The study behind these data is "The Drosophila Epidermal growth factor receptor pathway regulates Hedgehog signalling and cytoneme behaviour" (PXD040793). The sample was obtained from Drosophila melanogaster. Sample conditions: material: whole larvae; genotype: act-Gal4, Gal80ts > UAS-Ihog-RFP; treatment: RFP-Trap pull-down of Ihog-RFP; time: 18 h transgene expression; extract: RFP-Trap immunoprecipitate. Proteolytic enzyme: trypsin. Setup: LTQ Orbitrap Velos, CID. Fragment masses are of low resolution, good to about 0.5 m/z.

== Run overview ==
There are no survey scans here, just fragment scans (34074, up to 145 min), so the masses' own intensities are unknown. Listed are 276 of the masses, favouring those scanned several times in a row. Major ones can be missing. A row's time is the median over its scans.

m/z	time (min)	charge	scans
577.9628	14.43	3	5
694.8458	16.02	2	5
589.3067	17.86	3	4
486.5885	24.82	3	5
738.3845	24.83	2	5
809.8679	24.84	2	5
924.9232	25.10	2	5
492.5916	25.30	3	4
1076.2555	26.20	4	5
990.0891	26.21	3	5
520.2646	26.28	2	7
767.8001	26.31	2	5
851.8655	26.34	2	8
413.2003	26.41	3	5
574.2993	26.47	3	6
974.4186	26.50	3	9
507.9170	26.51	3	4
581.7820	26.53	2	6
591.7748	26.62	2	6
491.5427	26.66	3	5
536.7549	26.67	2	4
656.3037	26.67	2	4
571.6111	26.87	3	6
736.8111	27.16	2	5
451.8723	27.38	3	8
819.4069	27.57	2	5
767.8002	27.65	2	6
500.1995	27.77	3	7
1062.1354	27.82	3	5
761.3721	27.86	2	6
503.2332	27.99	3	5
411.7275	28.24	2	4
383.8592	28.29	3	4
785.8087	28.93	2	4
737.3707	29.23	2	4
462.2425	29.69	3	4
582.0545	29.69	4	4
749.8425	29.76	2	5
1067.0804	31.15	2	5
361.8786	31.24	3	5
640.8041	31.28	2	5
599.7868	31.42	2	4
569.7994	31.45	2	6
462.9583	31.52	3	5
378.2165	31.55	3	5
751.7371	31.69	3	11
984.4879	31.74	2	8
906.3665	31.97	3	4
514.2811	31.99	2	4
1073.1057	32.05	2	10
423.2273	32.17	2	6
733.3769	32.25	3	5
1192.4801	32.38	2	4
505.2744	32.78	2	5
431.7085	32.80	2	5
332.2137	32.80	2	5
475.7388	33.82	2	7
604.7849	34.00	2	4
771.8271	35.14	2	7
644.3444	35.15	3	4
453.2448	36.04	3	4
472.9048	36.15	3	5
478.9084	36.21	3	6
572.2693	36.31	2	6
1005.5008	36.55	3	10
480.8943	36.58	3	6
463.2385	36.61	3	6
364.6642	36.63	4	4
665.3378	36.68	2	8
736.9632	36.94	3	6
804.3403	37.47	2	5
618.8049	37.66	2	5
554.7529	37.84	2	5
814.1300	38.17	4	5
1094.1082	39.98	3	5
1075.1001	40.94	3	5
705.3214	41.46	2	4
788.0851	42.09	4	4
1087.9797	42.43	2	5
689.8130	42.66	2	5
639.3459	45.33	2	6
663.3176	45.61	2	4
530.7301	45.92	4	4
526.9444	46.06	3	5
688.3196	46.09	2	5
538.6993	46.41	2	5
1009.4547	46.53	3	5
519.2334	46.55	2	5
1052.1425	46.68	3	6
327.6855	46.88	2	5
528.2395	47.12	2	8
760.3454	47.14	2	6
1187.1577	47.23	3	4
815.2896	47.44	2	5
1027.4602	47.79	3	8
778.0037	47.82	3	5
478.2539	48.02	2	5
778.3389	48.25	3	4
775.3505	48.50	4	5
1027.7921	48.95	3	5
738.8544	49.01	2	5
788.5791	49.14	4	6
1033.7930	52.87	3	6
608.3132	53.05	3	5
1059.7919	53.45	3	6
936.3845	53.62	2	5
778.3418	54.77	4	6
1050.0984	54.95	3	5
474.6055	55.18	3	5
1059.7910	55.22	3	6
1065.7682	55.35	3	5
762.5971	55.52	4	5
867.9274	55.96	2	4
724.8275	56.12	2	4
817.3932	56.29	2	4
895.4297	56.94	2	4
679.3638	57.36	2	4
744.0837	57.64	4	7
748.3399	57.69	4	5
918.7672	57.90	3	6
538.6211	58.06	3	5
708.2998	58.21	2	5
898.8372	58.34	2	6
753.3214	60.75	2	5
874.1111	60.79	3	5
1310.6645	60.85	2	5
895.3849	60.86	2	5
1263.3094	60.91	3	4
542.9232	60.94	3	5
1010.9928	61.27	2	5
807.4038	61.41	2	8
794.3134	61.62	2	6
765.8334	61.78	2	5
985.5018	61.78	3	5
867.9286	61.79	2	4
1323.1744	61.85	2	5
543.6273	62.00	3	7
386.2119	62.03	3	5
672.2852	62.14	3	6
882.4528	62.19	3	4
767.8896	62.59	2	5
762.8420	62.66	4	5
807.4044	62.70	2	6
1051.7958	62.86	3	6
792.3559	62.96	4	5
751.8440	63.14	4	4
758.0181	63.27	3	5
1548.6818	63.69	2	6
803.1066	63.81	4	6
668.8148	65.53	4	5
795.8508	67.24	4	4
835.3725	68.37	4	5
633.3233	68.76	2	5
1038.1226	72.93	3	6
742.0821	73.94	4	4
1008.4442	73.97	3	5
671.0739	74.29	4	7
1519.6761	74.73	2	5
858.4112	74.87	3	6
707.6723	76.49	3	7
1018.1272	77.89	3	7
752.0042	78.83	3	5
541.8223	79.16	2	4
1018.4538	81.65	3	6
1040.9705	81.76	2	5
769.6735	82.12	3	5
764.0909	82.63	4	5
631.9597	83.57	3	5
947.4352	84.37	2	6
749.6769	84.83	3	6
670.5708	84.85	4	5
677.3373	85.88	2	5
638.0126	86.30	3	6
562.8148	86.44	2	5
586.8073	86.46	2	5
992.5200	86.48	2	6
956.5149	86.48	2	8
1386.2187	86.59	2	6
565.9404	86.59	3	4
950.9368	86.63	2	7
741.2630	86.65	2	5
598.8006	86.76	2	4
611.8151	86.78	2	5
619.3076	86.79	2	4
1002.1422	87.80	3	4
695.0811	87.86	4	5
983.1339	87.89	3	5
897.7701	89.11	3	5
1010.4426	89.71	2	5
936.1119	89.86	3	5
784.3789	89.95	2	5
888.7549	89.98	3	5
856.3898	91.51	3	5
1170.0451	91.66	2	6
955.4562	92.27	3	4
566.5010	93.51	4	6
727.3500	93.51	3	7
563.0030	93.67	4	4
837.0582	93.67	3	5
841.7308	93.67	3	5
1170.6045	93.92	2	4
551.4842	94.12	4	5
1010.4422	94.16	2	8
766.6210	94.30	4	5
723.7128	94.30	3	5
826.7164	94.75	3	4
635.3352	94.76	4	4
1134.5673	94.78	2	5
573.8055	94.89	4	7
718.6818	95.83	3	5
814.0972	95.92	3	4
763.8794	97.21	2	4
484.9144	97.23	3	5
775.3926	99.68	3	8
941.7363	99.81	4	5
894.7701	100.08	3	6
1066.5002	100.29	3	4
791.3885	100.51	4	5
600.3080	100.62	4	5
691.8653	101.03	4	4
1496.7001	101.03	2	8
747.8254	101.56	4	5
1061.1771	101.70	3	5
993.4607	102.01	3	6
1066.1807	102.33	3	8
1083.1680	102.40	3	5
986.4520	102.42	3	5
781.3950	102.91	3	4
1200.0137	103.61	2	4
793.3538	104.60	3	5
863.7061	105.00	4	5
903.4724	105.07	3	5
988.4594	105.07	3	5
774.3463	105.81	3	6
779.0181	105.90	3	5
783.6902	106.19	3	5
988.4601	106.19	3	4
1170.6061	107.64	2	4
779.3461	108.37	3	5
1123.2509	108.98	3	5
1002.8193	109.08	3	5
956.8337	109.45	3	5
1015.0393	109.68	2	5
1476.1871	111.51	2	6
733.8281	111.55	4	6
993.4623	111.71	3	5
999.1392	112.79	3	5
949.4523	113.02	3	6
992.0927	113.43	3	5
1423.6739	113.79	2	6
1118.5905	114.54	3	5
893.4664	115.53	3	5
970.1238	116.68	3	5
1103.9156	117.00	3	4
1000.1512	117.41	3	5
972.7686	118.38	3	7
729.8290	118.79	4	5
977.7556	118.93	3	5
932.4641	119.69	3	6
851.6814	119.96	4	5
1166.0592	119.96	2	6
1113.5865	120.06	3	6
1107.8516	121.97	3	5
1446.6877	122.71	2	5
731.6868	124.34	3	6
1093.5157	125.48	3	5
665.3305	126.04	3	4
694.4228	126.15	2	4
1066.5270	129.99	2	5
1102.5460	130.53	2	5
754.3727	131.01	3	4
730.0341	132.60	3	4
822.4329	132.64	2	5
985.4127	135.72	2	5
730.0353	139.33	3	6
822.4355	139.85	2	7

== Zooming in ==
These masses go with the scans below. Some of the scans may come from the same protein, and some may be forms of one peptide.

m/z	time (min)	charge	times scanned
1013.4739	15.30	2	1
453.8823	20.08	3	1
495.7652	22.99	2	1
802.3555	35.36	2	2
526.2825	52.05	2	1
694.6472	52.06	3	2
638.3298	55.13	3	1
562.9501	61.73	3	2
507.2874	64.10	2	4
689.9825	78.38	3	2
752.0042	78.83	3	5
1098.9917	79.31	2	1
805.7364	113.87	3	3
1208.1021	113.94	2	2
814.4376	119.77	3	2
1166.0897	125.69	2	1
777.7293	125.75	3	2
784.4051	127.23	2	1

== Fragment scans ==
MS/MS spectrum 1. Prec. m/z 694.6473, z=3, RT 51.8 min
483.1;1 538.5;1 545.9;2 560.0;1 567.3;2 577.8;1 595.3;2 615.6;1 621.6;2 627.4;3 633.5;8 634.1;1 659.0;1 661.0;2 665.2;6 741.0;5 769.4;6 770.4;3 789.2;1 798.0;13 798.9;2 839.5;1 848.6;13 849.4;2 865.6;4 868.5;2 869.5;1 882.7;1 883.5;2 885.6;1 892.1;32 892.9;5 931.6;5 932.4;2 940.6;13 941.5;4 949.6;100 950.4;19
Shortlist:
* ALDSTNC[+57.0215]TEHEKELFC[+57.0215]K, very high
Peak assignments: y10++ at 661.0; y11++ at 741.0; y12++ at 798.0; y13++ at 848.6; y14++ at 892.1; y15++ at 949.6; y15+++ at 633.5; y15-H2O++ at 940.6

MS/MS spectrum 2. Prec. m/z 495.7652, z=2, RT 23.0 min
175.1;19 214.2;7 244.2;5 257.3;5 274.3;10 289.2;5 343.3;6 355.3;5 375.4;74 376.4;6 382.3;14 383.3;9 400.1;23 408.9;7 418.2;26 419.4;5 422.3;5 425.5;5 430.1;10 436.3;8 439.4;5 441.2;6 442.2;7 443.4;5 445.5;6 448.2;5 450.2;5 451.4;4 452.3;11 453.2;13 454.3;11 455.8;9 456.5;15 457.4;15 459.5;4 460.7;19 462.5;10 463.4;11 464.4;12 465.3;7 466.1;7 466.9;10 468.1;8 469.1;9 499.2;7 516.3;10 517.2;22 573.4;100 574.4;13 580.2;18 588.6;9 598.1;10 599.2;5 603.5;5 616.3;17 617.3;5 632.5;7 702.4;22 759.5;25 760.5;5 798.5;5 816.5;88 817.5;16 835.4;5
Shortlist:
* SSGGEVVTVR, very high
Peak assignments: y2 at 274.3; y3 at 375.4; y5 at 573.4; y6 at 702.4; y7 at 759.5; y8 at 816.5; y9++ at 452.3; b4 at 289.2; b5 at 418.2; b6 at 517.2; b7 at 616.3; b3-H2O at 214.2; b5-H2O at 400.1; b6-H2O at 499.2; b2 or y1 at 175.1; y3 13C at 376.4; y5 13C at 574.4; b7 13C at 617.3; y7 13C at 760.5; y8 13C at 817.5

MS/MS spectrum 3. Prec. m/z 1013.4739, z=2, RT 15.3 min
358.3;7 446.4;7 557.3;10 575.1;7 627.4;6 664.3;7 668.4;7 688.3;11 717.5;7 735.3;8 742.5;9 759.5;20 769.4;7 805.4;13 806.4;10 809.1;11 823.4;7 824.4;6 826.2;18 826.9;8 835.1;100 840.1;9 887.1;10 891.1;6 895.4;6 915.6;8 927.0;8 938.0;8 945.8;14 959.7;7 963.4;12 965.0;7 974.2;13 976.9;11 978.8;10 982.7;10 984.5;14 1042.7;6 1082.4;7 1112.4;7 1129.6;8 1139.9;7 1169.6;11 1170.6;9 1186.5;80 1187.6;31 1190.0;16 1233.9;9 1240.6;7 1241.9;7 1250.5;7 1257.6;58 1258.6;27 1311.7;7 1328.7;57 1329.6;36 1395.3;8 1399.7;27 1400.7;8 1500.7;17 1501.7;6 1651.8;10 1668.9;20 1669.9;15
Shortlist:
* NNEPATAAAGQNQANQNANK, very high
Peak assignments: y4 at 446.4; y6 at 688.3; y7 at 759.5; y10 at 1129.6; y11 at 1186.5; y12 at 1257.6; y13 at 1328.7; y14 at 1399.7; y15 at 1500.7; y17 at 1668.9; y17++ at 835.1; b3 at 358.3; b6 at 627.4; b8 at 769.4; y5-NH3 at 557.3; y9-NH3 at 984.5; y10-NH3 at 1112.4; y11-NH3 at 1169.6; y12-NH3 at 1240.6; y13-NH3 at 1311.7; y17-NH3 at 1651.8; b9-NH3 at 823.4; b13-NH3 at 1250.5; y11-NH3 13C at 1170.6; y11 13C at 1187.6; y12 13C at 1258.6; y13 13C at 1329.6; y14 13C at 1400.7; y15 13C at 1501.7; y17 13C at 1669.9

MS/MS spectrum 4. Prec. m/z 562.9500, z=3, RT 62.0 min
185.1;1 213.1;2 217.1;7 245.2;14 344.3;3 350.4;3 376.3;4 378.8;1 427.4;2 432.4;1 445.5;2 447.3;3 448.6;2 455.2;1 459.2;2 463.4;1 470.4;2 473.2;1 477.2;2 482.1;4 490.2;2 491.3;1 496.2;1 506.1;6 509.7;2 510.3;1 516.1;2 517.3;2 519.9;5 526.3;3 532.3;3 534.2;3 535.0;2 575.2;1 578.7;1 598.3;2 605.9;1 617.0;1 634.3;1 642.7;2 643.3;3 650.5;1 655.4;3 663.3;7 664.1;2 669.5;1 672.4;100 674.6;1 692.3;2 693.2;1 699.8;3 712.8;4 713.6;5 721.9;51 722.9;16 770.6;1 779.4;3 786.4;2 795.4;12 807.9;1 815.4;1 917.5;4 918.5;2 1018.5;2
Shortlist:
* PFVPVETPKC[+57.0215]PAC[+57.0215]GK, very high
Peak assignments: y5 at 532.3; y6 at 692.3; y8 at 917.5; y8++ at 459.2; y9 at 1018.5; y12++ at 672.4; y13++ at 721.9; y14++ at 795.4; b2 at 245.2; b3 at 344.3; a2 at 217.1; y8 13C at 918.5

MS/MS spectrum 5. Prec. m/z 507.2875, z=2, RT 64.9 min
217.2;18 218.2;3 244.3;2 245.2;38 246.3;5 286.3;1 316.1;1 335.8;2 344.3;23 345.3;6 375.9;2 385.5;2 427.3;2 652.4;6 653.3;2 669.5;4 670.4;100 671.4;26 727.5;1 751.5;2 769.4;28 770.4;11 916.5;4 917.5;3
Relative to scan 4, the neutral mass is about 673.27 Da lighter. Recurring here: that scan's b2 and b3. Moved by the same mass: scan 4's y8 to 244.3 (y2 here).
Shortlist:
* PFVPVETPK, very high
Peak assignments: y2 at 244.3; y6 at 670.4; y7 at 769.4; y8 at 916.5; b2 at 245.2; b3 at 344.3; b6 at 669.5; y6-H2O at 652.4; y7-H2O at 751.5; a2 at 217.2; y6 13C at 671.4; y8 13C at 917.5

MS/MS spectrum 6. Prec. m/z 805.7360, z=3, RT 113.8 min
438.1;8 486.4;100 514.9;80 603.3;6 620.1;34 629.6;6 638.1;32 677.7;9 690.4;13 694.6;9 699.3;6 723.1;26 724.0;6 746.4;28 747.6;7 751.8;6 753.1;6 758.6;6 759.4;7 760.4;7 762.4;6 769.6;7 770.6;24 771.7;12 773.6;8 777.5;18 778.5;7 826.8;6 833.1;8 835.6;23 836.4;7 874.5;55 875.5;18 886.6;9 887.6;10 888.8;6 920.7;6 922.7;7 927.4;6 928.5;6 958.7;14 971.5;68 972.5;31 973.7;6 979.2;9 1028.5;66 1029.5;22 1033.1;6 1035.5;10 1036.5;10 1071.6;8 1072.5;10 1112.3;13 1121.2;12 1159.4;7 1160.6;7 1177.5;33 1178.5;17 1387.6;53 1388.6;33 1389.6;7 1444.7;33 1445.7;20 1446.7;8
Shortlist:
* APALFFVSDNDPIGPPSSNQSVR, very high
Peak assignments: y5 at 603.3; y6 at 690.4; y7 at 777.5; y8 at 874.5; y9 at 971.5; y9++ at 486.4; y10 at 1028.5; y10++ at 514.9; y12++ at 620.1; y13++ at 677.7; y16++ at 835.6; y18++ at 958.7; b7 at 746.4; b11 at 1177.5; b12++ at 638.1; b13 at 1387.6; b13++ at 694.6; b14 at 1444.7; b14++ at 723.1; b21++ at 1071.6; b22++ at 1121.2; y7-H2O at 759.4; b15-H2O++ at 762.4; b22-H2O++ at 1112.3; b7 13C at 747.6; y7 13C at 778.5; y8 13C at 875.5; y9 13C at 972.5; y10 13C at 1029.5; b11 13C at 1178.5; b13 13C at 1388.6; b14 13C at 1445.7

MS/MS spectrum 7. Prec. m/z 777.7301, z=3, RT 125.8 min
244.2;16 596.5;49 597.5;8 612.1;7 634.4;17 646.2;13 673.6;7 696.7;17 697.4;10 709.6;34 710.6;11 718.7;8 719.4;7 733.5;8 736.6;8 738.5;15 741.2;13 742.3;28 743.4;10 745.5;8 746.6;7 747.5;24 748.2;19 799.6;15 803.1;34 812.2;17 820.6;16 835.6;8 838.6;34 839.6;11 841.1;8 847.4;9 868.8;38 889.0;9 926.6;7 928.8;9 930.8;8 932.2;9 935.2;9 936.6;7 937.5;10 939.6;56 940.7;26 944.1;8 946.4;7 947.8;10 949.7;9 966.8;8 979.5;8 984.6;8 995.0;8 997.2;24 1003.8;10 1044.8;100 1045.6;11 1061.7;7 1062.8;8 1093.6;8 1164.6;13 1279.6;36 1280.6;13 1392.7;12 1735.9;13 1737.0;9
Shortlist:
* FVC[+57.0215]QVWDSAADITEIPVGVPK, very high
Peak assignments: y2 at 244.2; y6 at 596.5; y7 at 709.6; y8 at 838.6; y9 at 939.6; b5 at 634.4; b9 at 1093.6; b10 at 1164.6; b11 at 1279.6; b12 at 1392.7; b14++ at 812.2; b15 at 1735.9; b15++ at 868.8; b17++ at 966.8; b18++ at 995.0; b19++ at 1044.8; b13-H2O++ at 738.5; b14-H2O++ at 803.1; b13++ or y15-H2O++ at 747.5; y8-H2O or b6 at 820.6; y6 13C at 597.5; y7 13C at 710.6; y8 13C at 839.6; y9 13C at 940.7; b11 13C at 1280.6; b15 13C at 1737.0

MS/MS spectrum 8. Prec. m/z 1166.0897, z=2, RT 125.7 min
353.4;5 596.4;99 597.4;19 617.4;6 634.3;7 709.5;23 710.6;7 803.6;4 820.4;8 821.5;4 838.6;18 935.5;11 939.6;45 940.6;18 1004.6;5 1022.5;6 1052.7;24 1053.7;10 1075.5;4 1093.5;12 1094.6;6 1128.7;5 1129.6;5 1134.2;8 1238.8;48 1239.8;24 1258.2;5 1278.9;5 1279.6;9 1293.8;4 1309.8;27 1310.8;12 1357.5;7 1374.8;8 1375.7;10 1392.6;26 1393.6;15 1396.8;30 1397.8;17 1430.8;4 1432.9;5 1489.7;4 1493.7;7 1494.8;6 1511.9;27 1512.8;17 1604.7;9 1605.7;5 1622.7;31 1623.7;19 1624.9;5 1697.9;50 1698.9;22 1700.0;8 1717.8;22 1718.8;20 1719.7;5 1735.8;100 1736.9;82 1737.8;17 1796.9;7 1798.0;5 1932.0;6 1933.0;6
Same neutral mass as scan 7, at another charge and at about the same time. Recurring here: that scan's b9, b11, b12, b15, y6, y7, y8 and y9.
Shortlist:
* FVC[+57.0215]QVWDSAADITEIPVGVPK, very high
Peak assignments: y6 at 596.4; y7 at 709.5; y8 at 838.6; y9 at 939.6; y10 at 1052.7; y12 at 1238.8; y13 at 1309.8; y14 at 1396.8; y15 at 1511.9; y16 at 1697.9; y17 at 1796.9; b5 at 634.3; b6 at 820.4; b7 at 935.5; b8 at 1022.5; b9 at 1093.5; b11 at 1279.6; b12 at 1392.6; b13 at 1493.7; b14 at 1622.7; b15 at 1735.8; b17 at 1932.0; b5-NH3 at 617.4; b9-H2O at 1075.5; b12-H2O at 1374.8; b12-NH3 at 1375.7; b14-H2O at 1604.7; b15-H2O at 1717.8; y6 13C at 597.4; y7 13C at 710.6; y9 13C at 940.6; y10 13C at 1053.7; b9 13C at 1094.6; y12 13C at 1239.8; y13 13C at 1310.8; b12 13C at 1393.6; y14 13C at 1397.8; y15 13C at 1512.8; b14 13C at 1623.7; y16 13C at 1698.9; b15 13C at 1736.9; y17 13C at 1798.0; b17 13C at 1933.0

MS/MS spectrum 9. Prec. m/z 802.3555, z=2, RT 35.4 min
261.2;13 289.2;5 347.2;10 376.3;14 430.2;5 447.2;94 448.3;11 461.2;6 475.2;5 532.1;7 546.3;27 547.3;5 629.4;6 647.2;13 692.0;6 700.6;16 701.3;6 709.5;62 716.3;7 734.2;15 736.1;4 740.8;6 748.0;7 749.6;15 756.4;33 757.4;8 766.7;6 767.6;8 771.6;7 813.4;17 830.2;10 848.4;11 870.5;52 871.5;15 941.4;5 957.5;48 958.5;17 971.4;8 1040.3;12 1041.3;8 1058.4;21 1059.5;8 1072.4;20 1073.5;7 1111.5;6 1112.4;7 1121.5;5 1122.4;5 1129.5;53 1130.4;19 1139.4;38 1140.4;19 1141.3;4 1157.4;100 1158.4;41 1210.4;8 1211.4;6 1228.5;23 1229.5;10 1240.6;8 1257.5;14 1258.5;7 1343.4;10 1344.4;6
Shortlist:
* DAC[+57.0215]QGDSGGPLVADNK, very high
Peak assignments: y2 at 261.2; y3 at 376.3; y4 at 447.2; y5 at 546.3; y7 at 756.4; y8 at 813.4; y9 at 870.5; y10 at 957.5; y11 at 1072.4; y12 at 1129.5; y13 at 1257.5; y13++ at 629.4; y14++ at 709.5; b3 at 347.2; b4 at 475.2; b5 at 532.1; b6 at 647.2; b7 at 734.2; b9 at 848.4; b11 at 1058.4; b12 at 1157.4; b13 at 1228.5; b14 at 1343.4; y4-NH3 at 430.2; y12-H2O at 1111.5; y12-NH3 at 1112.4; y13-NH3 at 1240.6; b7-H2O at 716.3; b9-H2O at 830.2; b11-H2O at 1040.3; b12-H2O at 1139.4; y4 13C at 448.3; y5 13C at 547.3; y7 13C at 757.4; y9 13C at 871.5; y10 13C at 958.5; b11 13C at 1059.5; y11 13C at 1073.5; y12 13C at 1130.4; b12 13C at 1158.4; b13 13C at 1229.5; y13 13C at 1258.5; b14 13C at 1344.4

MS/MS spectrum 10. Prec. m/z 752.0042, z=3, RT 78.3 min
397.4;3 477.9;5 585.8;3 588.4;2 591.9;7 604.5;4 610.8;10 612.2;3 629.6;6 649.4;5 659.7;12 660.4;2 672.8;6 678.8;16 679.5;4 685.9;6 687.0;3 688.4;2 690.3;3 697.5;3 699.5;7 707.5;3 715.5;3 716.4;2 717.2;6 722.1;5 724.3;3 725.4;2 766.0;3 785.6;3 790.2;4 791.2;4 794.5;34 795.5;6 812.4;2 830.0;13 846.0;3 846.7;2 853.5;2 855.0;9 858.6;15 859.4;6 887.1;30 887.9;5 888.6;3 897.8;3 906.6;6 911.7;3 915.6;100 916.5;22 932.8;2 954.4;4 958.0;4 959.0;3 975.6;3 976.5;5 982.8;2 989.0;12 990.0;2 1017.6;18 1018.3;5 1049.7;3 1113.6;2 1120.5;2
Shortlist:
* GYGFGGGAGC[+57.0215]LSTDTGAHLNRE[+57.0215], low
* GYGFGGGAGC[+57.0215]LSTDTGAH[+57.0215]LNRE, very low
Peak assignments (first sequence): y4 at 588.4; y7 at 853.5; y8 at 954.4; y12++ at 685.9; y14++ at 794.5; y15++ at 830.0; y16++ at 858.6; y17++ at 887.1; y18++ at 915.6; y18+++ at 610.8; y19++ at 989.0; y19+++ at 659.7; y20++ at 1017.6; y20+++ at 678.8; b9 at 724.3

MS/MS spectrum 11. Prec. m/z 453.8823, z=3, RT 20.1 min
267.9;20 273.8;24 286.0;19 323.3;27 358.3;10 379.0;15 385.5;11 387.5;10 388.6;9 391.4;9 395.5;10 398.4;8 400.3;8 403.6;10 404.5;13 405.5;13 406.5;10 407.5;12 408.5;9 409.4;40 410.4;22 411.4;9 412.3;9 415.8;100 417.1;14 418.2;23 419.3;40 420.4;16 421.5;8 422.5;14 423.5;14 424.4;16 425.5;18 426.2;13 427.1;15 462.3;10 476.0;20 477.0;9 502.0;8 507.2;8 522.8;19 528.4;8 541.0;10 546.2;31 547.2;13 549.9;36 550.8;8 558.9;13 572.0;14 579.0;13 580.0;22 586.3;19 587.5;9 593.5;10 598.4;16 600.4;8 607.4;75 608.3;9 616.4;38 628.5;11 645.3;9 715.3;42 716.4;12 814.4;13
Shortlist:
* DGRQEEVHFDK, very high
Peak assignments: y3 at 409.4; y4 at 546.2; y5 at 645.3; y5++ at 323.3; y10+++ at 415.8; b5 at 586.3; b6 at 715.3; b6++ at 358.3; b7 at 814.4; b9++ at 549.9; b10++ at 607.4; y4 13C at 547.2; b5 13C at 587.5; b6 13C at 716.4

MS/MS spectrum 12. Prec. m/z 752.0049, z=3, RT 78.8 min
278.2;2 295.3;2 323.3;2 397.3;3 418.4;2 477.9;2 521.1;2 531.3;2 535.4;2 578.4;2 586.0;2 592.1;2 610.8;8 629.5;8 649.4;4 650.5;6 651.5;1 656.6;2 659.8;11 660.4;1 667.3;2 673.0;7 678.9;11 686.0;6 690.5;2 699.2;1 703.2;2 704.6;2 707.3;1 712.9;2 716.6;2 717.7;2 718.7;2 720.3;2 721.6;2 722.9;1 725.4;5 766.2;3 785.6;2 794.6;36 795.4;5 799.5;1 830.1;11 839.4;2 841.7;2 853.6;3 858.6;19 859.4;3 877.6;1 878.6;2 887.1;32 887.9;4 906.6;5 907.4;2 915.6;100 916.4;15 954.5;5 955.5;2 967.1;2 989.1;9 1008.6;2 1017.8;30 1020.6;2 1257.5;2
Shortlist:
* GYGFGGGAGC[+57.0215]LSTDTGAH[+57.0215]LNRE, moderate
* GYGFGGGAGC[+57.0215]LSTDTGAHLNRE[+57.0215], very low
Peak assignments (first sequence): y4 at 531.3; y5 at 725.4; y8 at 954.5; y8++ at 477.9; y9++ at 535.4; y11++ at 629.5; y12++ at 686.0; y13++ at 766.2; y14++ at 794.6; y15++ at 830.1; y16++ at 858.6; y17++ at 887.1; y18++ at 915.6; y18+++ at 610.8; y19++ at 989.1; y19+++ at 659.8; y20++ at 1017.8; y20+++ at 678.9; b3 at 278.2; b8 at 667.3; b8-H2O at 649.4; y8 13C at 955.5

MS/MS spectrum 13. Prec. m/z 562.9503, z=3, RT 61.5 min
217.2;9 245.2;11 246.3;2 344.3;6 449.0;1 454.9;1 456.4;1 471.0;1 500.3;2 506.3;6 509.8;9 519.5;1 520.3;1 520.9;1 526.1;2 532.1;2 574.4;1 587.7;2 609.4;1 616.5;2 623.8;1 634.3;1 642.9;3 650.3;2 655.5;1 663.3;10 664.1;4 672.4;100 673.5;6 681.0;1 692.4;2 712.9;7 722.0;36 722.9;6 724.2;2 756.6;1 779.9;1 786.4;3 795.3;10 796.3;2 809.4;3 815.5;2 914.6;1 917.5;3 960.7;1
Same precursor as scan 4 and at about the same time. Shared peaks include that scan's b2, b3, y6, y8, y12++, y13++ and y14++.
Shortlist:
* PFVPVETPKC[+57.0215]PAC[+57.0215]GK, very high
Peak assignments: y6 at 692.4; y8 at 917.5; y9++ at 509.8; y12++ at 672.4; y13++ at 722.0; y14++ at 795.3; b2 at 245.2; b3 at 344.3; y12-H2O++ at 663.3; y13-H2O++ at 712.9; y14-H2O++ at 786.4; a2 at 217.2

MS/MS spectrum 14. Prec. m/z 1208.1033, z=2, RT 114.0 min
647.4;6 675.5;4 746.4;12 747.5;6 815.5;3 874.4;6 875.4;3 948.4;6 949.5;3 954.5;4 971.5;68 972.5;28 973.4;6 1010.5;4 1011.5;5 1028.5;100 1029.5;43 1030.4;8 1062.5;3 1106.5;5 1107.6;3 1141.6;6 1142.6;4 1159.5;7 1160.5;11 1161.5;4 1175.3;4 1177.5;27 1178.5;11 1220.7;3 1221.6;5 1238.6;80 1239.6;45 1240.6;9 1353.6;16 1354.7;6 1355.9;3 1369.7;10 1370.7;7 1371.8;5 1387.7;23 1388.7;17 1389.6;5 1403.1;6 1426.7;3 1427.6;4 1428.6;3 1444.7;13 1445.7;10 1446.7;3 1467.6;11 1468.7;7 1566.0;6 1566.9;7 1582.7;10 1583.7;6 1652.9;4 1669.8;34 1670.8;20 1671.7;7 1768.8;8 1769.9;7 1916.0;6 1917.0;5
The same neutral mass as scan 6, at another charge and at about the same time. Shared peaks include that scan's b7, b11, b13, b14, y8, y9 and y10.
Shortlist:
* APALFFVSDNDPIGPPSSNQSVR, very high
Peak assignments: y8 at 874.4; y9 at 971.5; y10 at 1028.5; y11 at 1141.6; y12 at 1238.6; y13 at 1353.6; y14 at 1467.6; y15 at 1582.7; y16 at 1669.8; y17 at 1768.8; y18 at 1916.0; b6 at 647.4; b7 at 746.4; b9 at 948.4; b10 at 1062.5; b11 at 1177.5; b13 at 1387.7; b14 at 1444.7; y9-NH3 at 954.5; y10-H2O at 1010.5; y10-NH3 at 1011.5; y12-H2O at 1220.7; y12-NH3 at 1221.6; b8-H2O at 815.5; b11-H2O at 1159.5; b11-NH3 at 1160.5; b13-H2O at 1369.7; b14-H2O at 1426.7; b14-NH3 at 1427.6; b7 13C at 747.5; y8 13C at 875.4; b9 13C at 949.5; y9 13C at 972.5; y10 13C at 1029.5; y11 13C at 1142.6; b11-NH3 13C at 1161.5; b11 13C at 1178.5; y12 13C at 1239.6; y13 13C at 1354.7; b13 13C at 1388.7; b14-NH3 13C at 1428.6; b14 13C at 1445.7; y14 13C at 1468.7; y15 13C at 1583.7; y16 13C at 1670.8; y17 13C at 1769.9; y18 13C at 1917.0

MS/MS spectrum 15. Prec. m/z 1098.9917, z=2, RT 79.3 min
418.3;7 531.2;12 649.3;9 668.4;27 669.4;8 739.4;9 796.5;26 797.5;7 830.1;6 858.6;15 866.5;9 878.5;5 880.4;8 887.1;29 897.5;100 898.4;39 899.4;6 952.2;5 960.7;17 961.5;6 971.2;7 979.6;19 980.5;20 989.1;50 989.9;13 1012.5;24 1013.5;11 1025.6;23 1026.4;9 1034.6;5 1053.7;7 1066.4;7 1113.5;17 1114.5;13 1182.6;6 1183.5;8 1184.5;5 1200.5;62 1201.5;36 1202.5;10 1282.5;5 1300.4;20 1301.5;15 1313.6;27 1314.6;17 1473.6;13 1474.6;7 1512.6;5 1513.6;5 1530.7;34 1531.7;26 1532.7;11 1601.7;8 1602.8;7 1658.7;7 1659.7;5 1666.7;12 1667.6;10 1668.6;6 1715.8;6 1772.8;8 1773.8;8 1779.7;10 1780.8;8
Shortlist:
* GYGFGGGAGC[+57.0215]LSTDTGAHLNRE, very high
Peak assignments: y3 at 418.3; y4 at 531.2; y5 at 668.4; y6 at 739.4; y7 at 796.5; y8 at 897.5; y9 at 1012.5; y10 at 1113.5; y11 at 1200.5; y12 at 1313.6; y13 at 1473.6; y14 at 1530.7; y15 at 1601.7; y16 at 1658.7; y16++ at 830.1; y17 at 1715.8; y17++ at 858.6; y18 at 1772.8; y18++ at 887.1; y19++ at 960.7; y20++ at 989.1; b14 at 1300.4; b18 at 1666.7; b19 at 1779.7; b21++ at 1025.6; y8-NH3 at 880.4; y11-H2O at 1182.6; y11-NH3 at 1183.5; b8-H2O at 649.3; b12-H2O at 1066.4; b14-H2O at 1282.5; y5 13C at 669.4; y7 13C at 797.5; y8 13C at 898.4; y9 13C at 1013.5; y10 13C at 1114.5; y11-NH3 13C at 1184.5; y11 13C at 1201.5; b14 13C at 1301.5; y12 13C at 1314.6; y13 13C at 1474.6; y14 13C at 1531.7; y15 13C at 1602.8; y16 13C at 1659.7; b18 13C at 1667.6; y18 13C at 1773.8; b19 13C at 1780.8

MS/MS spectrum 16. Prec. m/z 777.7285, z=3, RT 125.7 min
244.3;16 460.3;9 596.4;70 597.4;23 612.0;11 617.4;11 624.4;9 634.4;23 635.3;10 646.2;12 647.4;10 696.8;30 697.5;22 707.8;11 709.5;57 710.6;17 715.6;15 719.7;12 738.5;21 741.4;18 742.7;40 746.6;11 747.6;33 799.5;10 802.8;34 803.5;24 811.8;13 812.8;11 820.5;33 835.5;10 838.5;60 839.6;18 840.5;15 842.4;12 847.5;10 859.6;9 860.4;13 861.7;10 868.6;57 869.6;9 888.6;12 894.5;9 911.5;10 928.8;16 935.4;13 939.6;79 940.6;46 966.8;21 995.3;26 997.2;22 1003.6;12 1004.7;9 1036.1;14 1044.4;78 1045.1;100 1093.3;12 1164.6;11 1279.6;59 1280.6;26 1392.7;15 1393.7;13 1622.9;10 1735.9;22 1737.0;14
The same neutral mass as scan 8, at another charge and at about the same time. Shared peaks include that scan's b11, b12, b14, b15, y6, y7, y8 and y9.
Shortlist:
* FVC[+57.0215]QVWDSAADITEIPVGVPK, very high
Peak assignments: y2 at 244.3; y6 at 596.4; y7 at 709.5; y8 at 838.5; y9 at 939.6; b5 at 634.4; b6 at 820.5; b7 at 935.4; b10 at 1164.6; b11 at 1279.6; b12 at 1392.7; b12++ at 696.8; b13++ at 747.6; b14 at 1622.9; b14++ at 811.8; b15 at 1735.9; b15++ at 868.6; b17++ at 966.8; b18++ at 995.3; b19++ at 1044.4; b20++ at 1093.3; b13-H2O++ at 738.5; b14-H2O++ at 802.8; b15-H2O++ at 859.6; y6 13C at 597.4; b5 13C at 635.3; y7 13C at 710.6; y8 13C at 839.6; y9 13C at 940.6; b11 13C at 1280.6; b12 13C at 1393.7; b15 13C at 1737.0

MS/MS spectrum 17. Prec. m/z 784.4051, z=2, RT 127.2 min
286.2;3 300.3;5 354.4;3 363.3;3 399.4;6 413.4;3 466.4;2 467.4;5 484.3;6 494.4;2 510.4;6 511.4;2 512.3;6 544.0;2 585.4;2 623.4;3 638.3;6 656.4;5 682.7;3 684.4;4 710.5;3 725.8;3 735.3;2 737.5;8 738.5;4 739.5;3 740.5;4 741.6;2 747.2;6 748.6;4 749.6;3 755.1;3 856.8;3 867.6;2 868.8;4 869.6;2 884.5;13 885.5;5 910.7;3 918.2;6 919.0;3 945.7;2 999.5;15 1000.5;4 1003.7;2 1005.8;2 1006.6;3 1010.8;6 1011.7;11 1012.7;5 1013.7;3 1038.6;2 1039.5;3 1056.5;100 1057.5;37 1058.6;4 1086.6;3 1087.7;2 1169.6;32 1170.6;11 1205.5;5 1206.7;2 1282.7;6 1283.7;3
Shortlist:
* VGELLGDFNLFSEK, very high
Peak assignments: y3 at 363.3; y4 at 510.4; y5 at 623.4; y6 at 737.5; y7 at 884.5; y8 at 999.5; y9 at 1056.5; y10 at 1169.6; y10++ at 585.4; y11 at 1282.7; b3 at 286.2; b4 at 399.4; b5 at 512.3; b7 at 684.4; b10 at 1058.6; y9-H2O at 1038.6; y9-NH3 at 1039.5; b5-H2O at 494.4; a5 at 484.3; a7 at 656.4; y4 13C at 511.4; y6 13C at 738.5; y7 13C at 885.5; y8 13C at 1000.5; y9 13C at 1057.5; y10 13C at 1170.6; y11 13C at 1283.7

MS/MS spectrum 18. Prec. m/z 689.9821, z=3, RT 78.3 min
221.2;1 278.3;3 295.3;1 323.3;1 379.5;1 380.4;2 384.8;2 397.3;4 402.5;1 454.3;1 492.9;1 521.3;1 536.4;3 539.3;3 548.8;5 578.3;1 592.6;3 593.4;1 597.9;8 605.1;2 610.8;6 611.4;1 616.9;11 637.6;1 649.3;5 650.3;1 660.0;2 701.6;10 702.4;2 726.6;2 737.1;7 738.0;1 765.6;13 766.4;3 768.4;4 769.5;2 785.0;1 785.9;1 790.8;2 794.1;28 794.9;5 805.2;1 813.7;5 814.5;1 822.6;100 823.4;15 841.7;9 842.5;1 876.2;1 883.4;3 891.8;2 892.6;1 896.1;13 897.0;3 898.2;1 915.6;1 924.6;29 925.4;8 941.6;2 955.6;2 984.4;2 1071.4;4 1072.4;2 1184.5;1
Against scan 15, this peptide measures about 129.04 Da lighter. Moved by the same mass, divided by the ion's charge: scan 15's y8 to 768.4 (y7 here), y9 to 883.4 (y8 here), y10 to 984.4 (y9 here), y11 to 1071.4 (y10 here), y17++ to 794.1 (y16++ here).
Shortlist:
* GYGFGGGAGC[+57.0215]LSTDTGAHLNR, very high
Peak assignments: y7 at 768.4; y7++ at 384.8; y8 at 883.4; y9 at 984.4; y10 at 1071.4; y10++ at 536.4; y14++ at 737.1; y16++ at 794.1; y17++ at 822.6; y17+++ at 548.8; y18++ at 896.1; y18+++ at 597.9; y19++ at 924.6; y19+++ at 616.9; b3 at 278.3; a4 at 397.3; y13++ or b15++ at 701.6; y15++ or b17++ at 765.6; y7 13C at 769.5; y10 13C at 1072.4

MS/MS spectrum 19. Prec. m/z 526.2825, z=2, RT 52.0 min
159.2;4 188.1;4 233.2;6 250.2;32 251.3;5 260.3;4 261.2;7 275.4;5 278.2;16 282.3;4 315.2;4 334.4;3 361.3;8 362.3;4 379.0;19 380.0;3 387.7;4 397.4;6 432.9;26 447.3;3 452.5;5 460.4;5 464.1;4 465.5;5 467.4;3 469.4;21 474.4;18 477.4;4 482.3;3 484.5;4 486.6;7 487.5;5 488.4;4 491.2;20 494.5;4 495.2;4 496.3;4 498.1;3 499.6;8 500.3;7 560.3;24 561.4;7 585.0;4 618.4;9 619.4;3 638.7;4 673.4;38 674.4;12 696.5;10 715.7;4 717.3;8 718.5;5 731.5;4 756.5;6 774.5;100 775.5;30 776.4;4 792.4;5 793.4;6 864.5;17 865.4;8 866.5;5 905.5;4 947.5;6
Shortlist:
* NYTLYHLK, very high
Peak assignments: y3 at 397.4; y4 at 560.3; y5 at 673.4; y6 at 774.5; y7++ at 469.4; b2 at 278.2; b6 at 792.4; b7 at 905.5; y6-H2O at 756.5; b2-NH3 at 261.2; b3-H2O at 361.3; b4-H2O at 474.4; a2 at 250.2; b3 or y6-H2O++ at 379.0; y4 13C at 561.4; y5 13C at 674.4; y6 13C at 775.5

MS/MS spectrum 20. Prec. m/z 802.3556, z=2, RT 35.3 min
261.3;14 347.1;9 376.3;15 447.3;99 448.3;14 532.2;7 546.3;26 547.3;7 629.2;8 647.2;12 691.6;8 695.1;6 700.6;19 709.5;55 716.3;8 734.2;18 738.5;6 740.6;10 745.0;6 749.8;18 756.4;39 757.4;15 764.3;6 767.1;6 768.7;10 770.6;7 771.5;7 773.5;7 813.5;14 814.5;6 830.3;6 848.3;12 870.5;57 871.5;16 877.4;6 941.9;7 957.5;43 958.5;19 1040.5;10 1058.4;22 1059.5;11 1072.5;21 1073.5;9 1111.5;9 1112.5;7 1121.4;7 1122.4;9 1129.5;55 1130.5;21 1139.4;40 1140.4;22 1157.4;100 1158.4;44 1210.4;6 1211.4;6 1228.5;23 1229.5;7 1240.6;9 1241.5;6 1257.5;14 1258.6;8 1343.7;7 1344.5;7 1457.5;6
The same precursor as scan 9 and at about the same time. The peaks in common include scan 9's y7, y8, y9, y10, y11, y12, y13 and y14++.
Shortlist:
* DAC[+57.0215]QGDSGGPLVADNK, very high
Peak assignments: y2 at 261.3; y3 at 376.3; y4 at 447.3; y5 at 546.3; y7 at 756.4; y8 at 813.5; y9 at 870.5; y10 at 957.5; y11 at 1072.5; y12 at 1129.5; y13 at 1257.5; y14++ at 709.5; y15++ at 745.0; b3 at 347.1; b5 at 532.2; b6 at 647.2; b7 at 734.2; b9 at 848.3; b11 at 1058.4; b12 at 1157.4; b13 at 1228.5; b14 at 1343.7; b15 at 1457.5; y7-H2O at 738.5; y12-H2O at 1111.5; y13-NH3 at 1240.6; b6-H2O at 629.2; b7-H2O at 716.3; b9-H2O at 830.3; b11-H2O at 1040.5; b12-H2O at 1139.4; b13-H2O at 1210.4; b13-NH3 at 1211.4; y4 13C at 448.3; y5 13C at 547.3; y7 13C at 757.4; y8 13C at 814.5; y9 13C at 871.5; y10 13C at 958.5; b11 13C at 1059.5; y11 13C at 1073.5; y12 13C at 1130.5; b12 13C at 1158.4; b13 13C at 1229.5; y13-NH3 13C at 1241.5; y13 13C at 1258.6; b14 13C at 1344.5

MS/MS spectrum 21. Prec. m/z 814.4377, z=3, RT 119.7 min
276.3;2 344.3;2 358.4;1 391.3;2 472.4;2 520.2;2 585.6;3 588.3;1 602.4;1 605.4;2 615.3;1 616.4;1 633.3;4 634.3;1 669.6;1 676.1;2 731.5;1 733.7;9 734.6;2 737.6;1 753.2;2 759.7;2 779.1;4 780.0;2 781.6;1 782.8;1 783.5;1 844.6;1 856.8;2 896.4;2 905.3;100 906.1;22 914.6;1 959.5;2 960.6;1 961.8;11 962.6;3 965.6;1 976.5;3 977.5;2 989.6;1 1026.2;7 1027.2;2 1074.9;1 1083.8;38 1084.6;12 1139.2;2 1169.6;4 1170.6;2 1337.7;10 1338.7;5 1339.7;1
Shortlist:
* FQDEIPFVKPAPIDLELAAAEK, very high
Peak assignments: y11 at 1169.6; y11++ at 585.6; y13 at 1337.7; y14++ at 733.7; y16++ at 856.8; y17++ at 905.3; y18++ at 961.8; y19++ at 1026.2; b4 at 520.2; b5 at 633.3; b8 at 976.5; y20++ or b20++ at 1083.8; b5 13C at 634.3; b8 13C at 977.5; y11 13C at 1170.6; y13 13C at 1338.7

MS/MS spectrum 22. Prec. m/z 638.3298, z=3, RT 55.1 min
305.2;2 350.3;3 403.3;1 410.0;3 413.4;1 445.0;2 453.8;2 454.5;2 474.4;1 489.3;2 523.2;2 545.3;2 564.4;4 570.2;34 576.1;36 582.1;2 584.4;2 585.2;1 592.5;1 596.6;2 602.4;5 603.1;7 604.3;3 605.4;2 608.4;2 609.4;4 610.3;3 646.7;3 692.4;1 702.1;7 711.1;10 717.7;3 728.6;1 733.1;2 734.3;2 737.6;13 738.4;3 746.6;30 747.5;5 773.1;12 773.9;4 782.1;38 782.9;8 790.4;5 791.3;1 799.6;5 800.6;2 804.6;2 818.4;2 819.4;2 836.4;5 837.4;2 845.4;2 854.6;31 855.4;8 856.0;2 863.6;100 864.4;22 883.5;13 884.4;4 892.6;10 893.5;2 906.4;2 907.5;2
Shortlist:
* SVYAAEERVAGGYKFHK picked at isotope +1, very high
Peak assignments: y7 at 836.4; y8 at 907.5; y12++ at 711.1; y13++ at 746.6; y14++ at 782.1; y15++ at 863.6; y15+++ at 576.1; b3 at 350.3; b8 at 906.4; b16++ at 883.5; y13-H2O++ at 737.6; y14-H2O++ at 773.1; y15-H2O++ at 854.6; y7 13C at 837.4

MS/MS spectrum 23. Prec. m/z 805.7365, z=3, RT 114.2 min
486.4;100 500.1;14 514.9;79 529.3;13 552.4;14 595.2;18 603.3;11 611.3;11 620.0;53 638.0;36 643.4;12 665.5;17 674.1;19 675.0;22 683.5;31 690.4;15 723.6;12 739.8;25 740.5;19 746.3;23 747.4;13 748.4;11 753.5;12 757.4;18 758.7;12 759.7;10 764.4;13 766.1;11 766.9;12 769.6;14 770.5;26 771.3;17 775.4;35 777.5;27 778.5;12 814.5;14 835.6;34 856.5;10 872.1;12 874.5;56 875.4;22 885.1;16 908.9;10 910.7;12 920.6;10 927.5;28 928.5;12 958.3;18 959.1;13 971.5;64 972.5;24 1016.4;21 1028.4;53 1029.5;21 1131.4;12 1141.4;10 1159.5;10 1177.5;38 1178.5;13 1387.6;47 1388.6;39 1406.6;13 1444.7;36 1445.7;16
The same precursor as scan 6 and at about the same time. Recurring here: that scan's y8, y9, y9++, y10, y10++, y12++, y16++ and y18++.
Shortlist:
* APALFFVSDNDPIGPPSSNQSVR, very high
Peak assignments: y5 at 603.3; y6 at 690.4; y7 at 777.5; y8 at 874.5; y9 at 971.5; y9++ at 486.4; y10 at 1028.4; y10++ at 514.9; y11 at 1141.4; y12++ at 620.0; y16++ at 835.6; y17++ at 885.1; y18++ at 958.3; b5 at 500.1; b7 at 746.3; b11 at 1177.5; b12++ at 638.0; b13 at 1387.6; b14 at 1444.7; y8-H2O at 856.5; b11-H2O at 1159.5; b7 13C at 747.4; y7 13C at 778.5; y8 13C at 875.4; y9 13C at 972.5; y10 13C at 1029.5; b11 13C at 1178.5; b13 13C at 1388.6; b14 13C at 1445.7

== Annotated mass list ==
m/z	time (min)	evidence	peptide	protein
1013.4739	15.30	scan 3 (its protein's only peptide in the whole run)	NNEPATAAAGQNQANQNANK	nonA (rests on one peptide)
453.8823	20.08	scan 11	DGRQEEVHFDK	RnrL
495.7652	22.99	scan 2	SSGGEVVTVR	IP09642p (Q29QP6)
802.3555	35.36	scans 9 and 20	DAC[+57.0215]QGDSGGPLVADNK	IP09642p (Q29QP6)
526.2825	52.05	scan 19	NYTLYHLK	LD15586p (Q7K274)
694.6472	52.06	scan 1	ALDSTNC[+57.0215]TEHEKELFC[+57.0215]K	Mlp60A
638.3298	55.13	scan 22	SVYAAEERVAGGYKFHK picked at isotope +1	Mlp60A
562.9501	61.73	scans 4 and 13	PFVPVETPKC[+57.0215]PAC[+57.0215]GK	Mlp60A
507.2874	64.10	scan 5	PFVPVETPK	Mlp60A
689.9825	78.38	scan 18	GYGFGGGAGC[+57.0215]LSTDTGAHLNR	Mlp60A
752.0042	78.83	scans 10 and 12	GYGFGGGAGC[+57.0215]LSTDTGAH[+57.0215]LNRE (site uncertain)	Mlp60A
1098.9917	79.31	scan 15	GYGFGGGAGC[+57.0215]LSTDTGAHLNRE	Mlp60A
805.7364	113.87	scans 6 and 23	APALFFVSDNDPIGPPSSNQSVR	LD15586p (Q7K274)
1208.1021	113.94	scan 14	APALFFVSDNDPIGPPSSNQSVR	LD15586p (Q7K274)
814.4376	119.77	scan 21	FQDEIPFVKPAPIDLELAAAEK	SerRS
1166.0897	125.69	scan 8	FVC[+57.0215]QVWDSAADITEIPVGVPK	LD15586p (Q7K274)
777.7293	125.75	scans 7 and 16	FVC[+57.0215]QVWDSAADITEIPVGVPK	LD15586p (Q7K274)
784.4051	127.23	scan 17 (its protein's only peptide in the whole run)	VGELLGDFNLFSEK	Adss (rests on one peptide)

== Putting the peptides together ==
- Scans 1, 4, 5, 12, 13, 15, 18 and 22: 6 peptides of Muscle LIM protein 1 (Mlp60A, P53777). These scans cover residues 2-33, 44-60 and 71-92 of its 92 residues. Scan 10 may belong here too.
- Scans 2, 9 and 20: 2 peptides of IP09642p (Q29QP6). These scans cover residues 93-102 and 207-222 of its 259 residues.
- Scans 6, 7, 8, 14, 16, 19 and 23: 3 peptides of LD15586p (l(2)k09913, Q7K274). These scans cover residues 245-265, 280-287 and 311-333 of its 389 residues.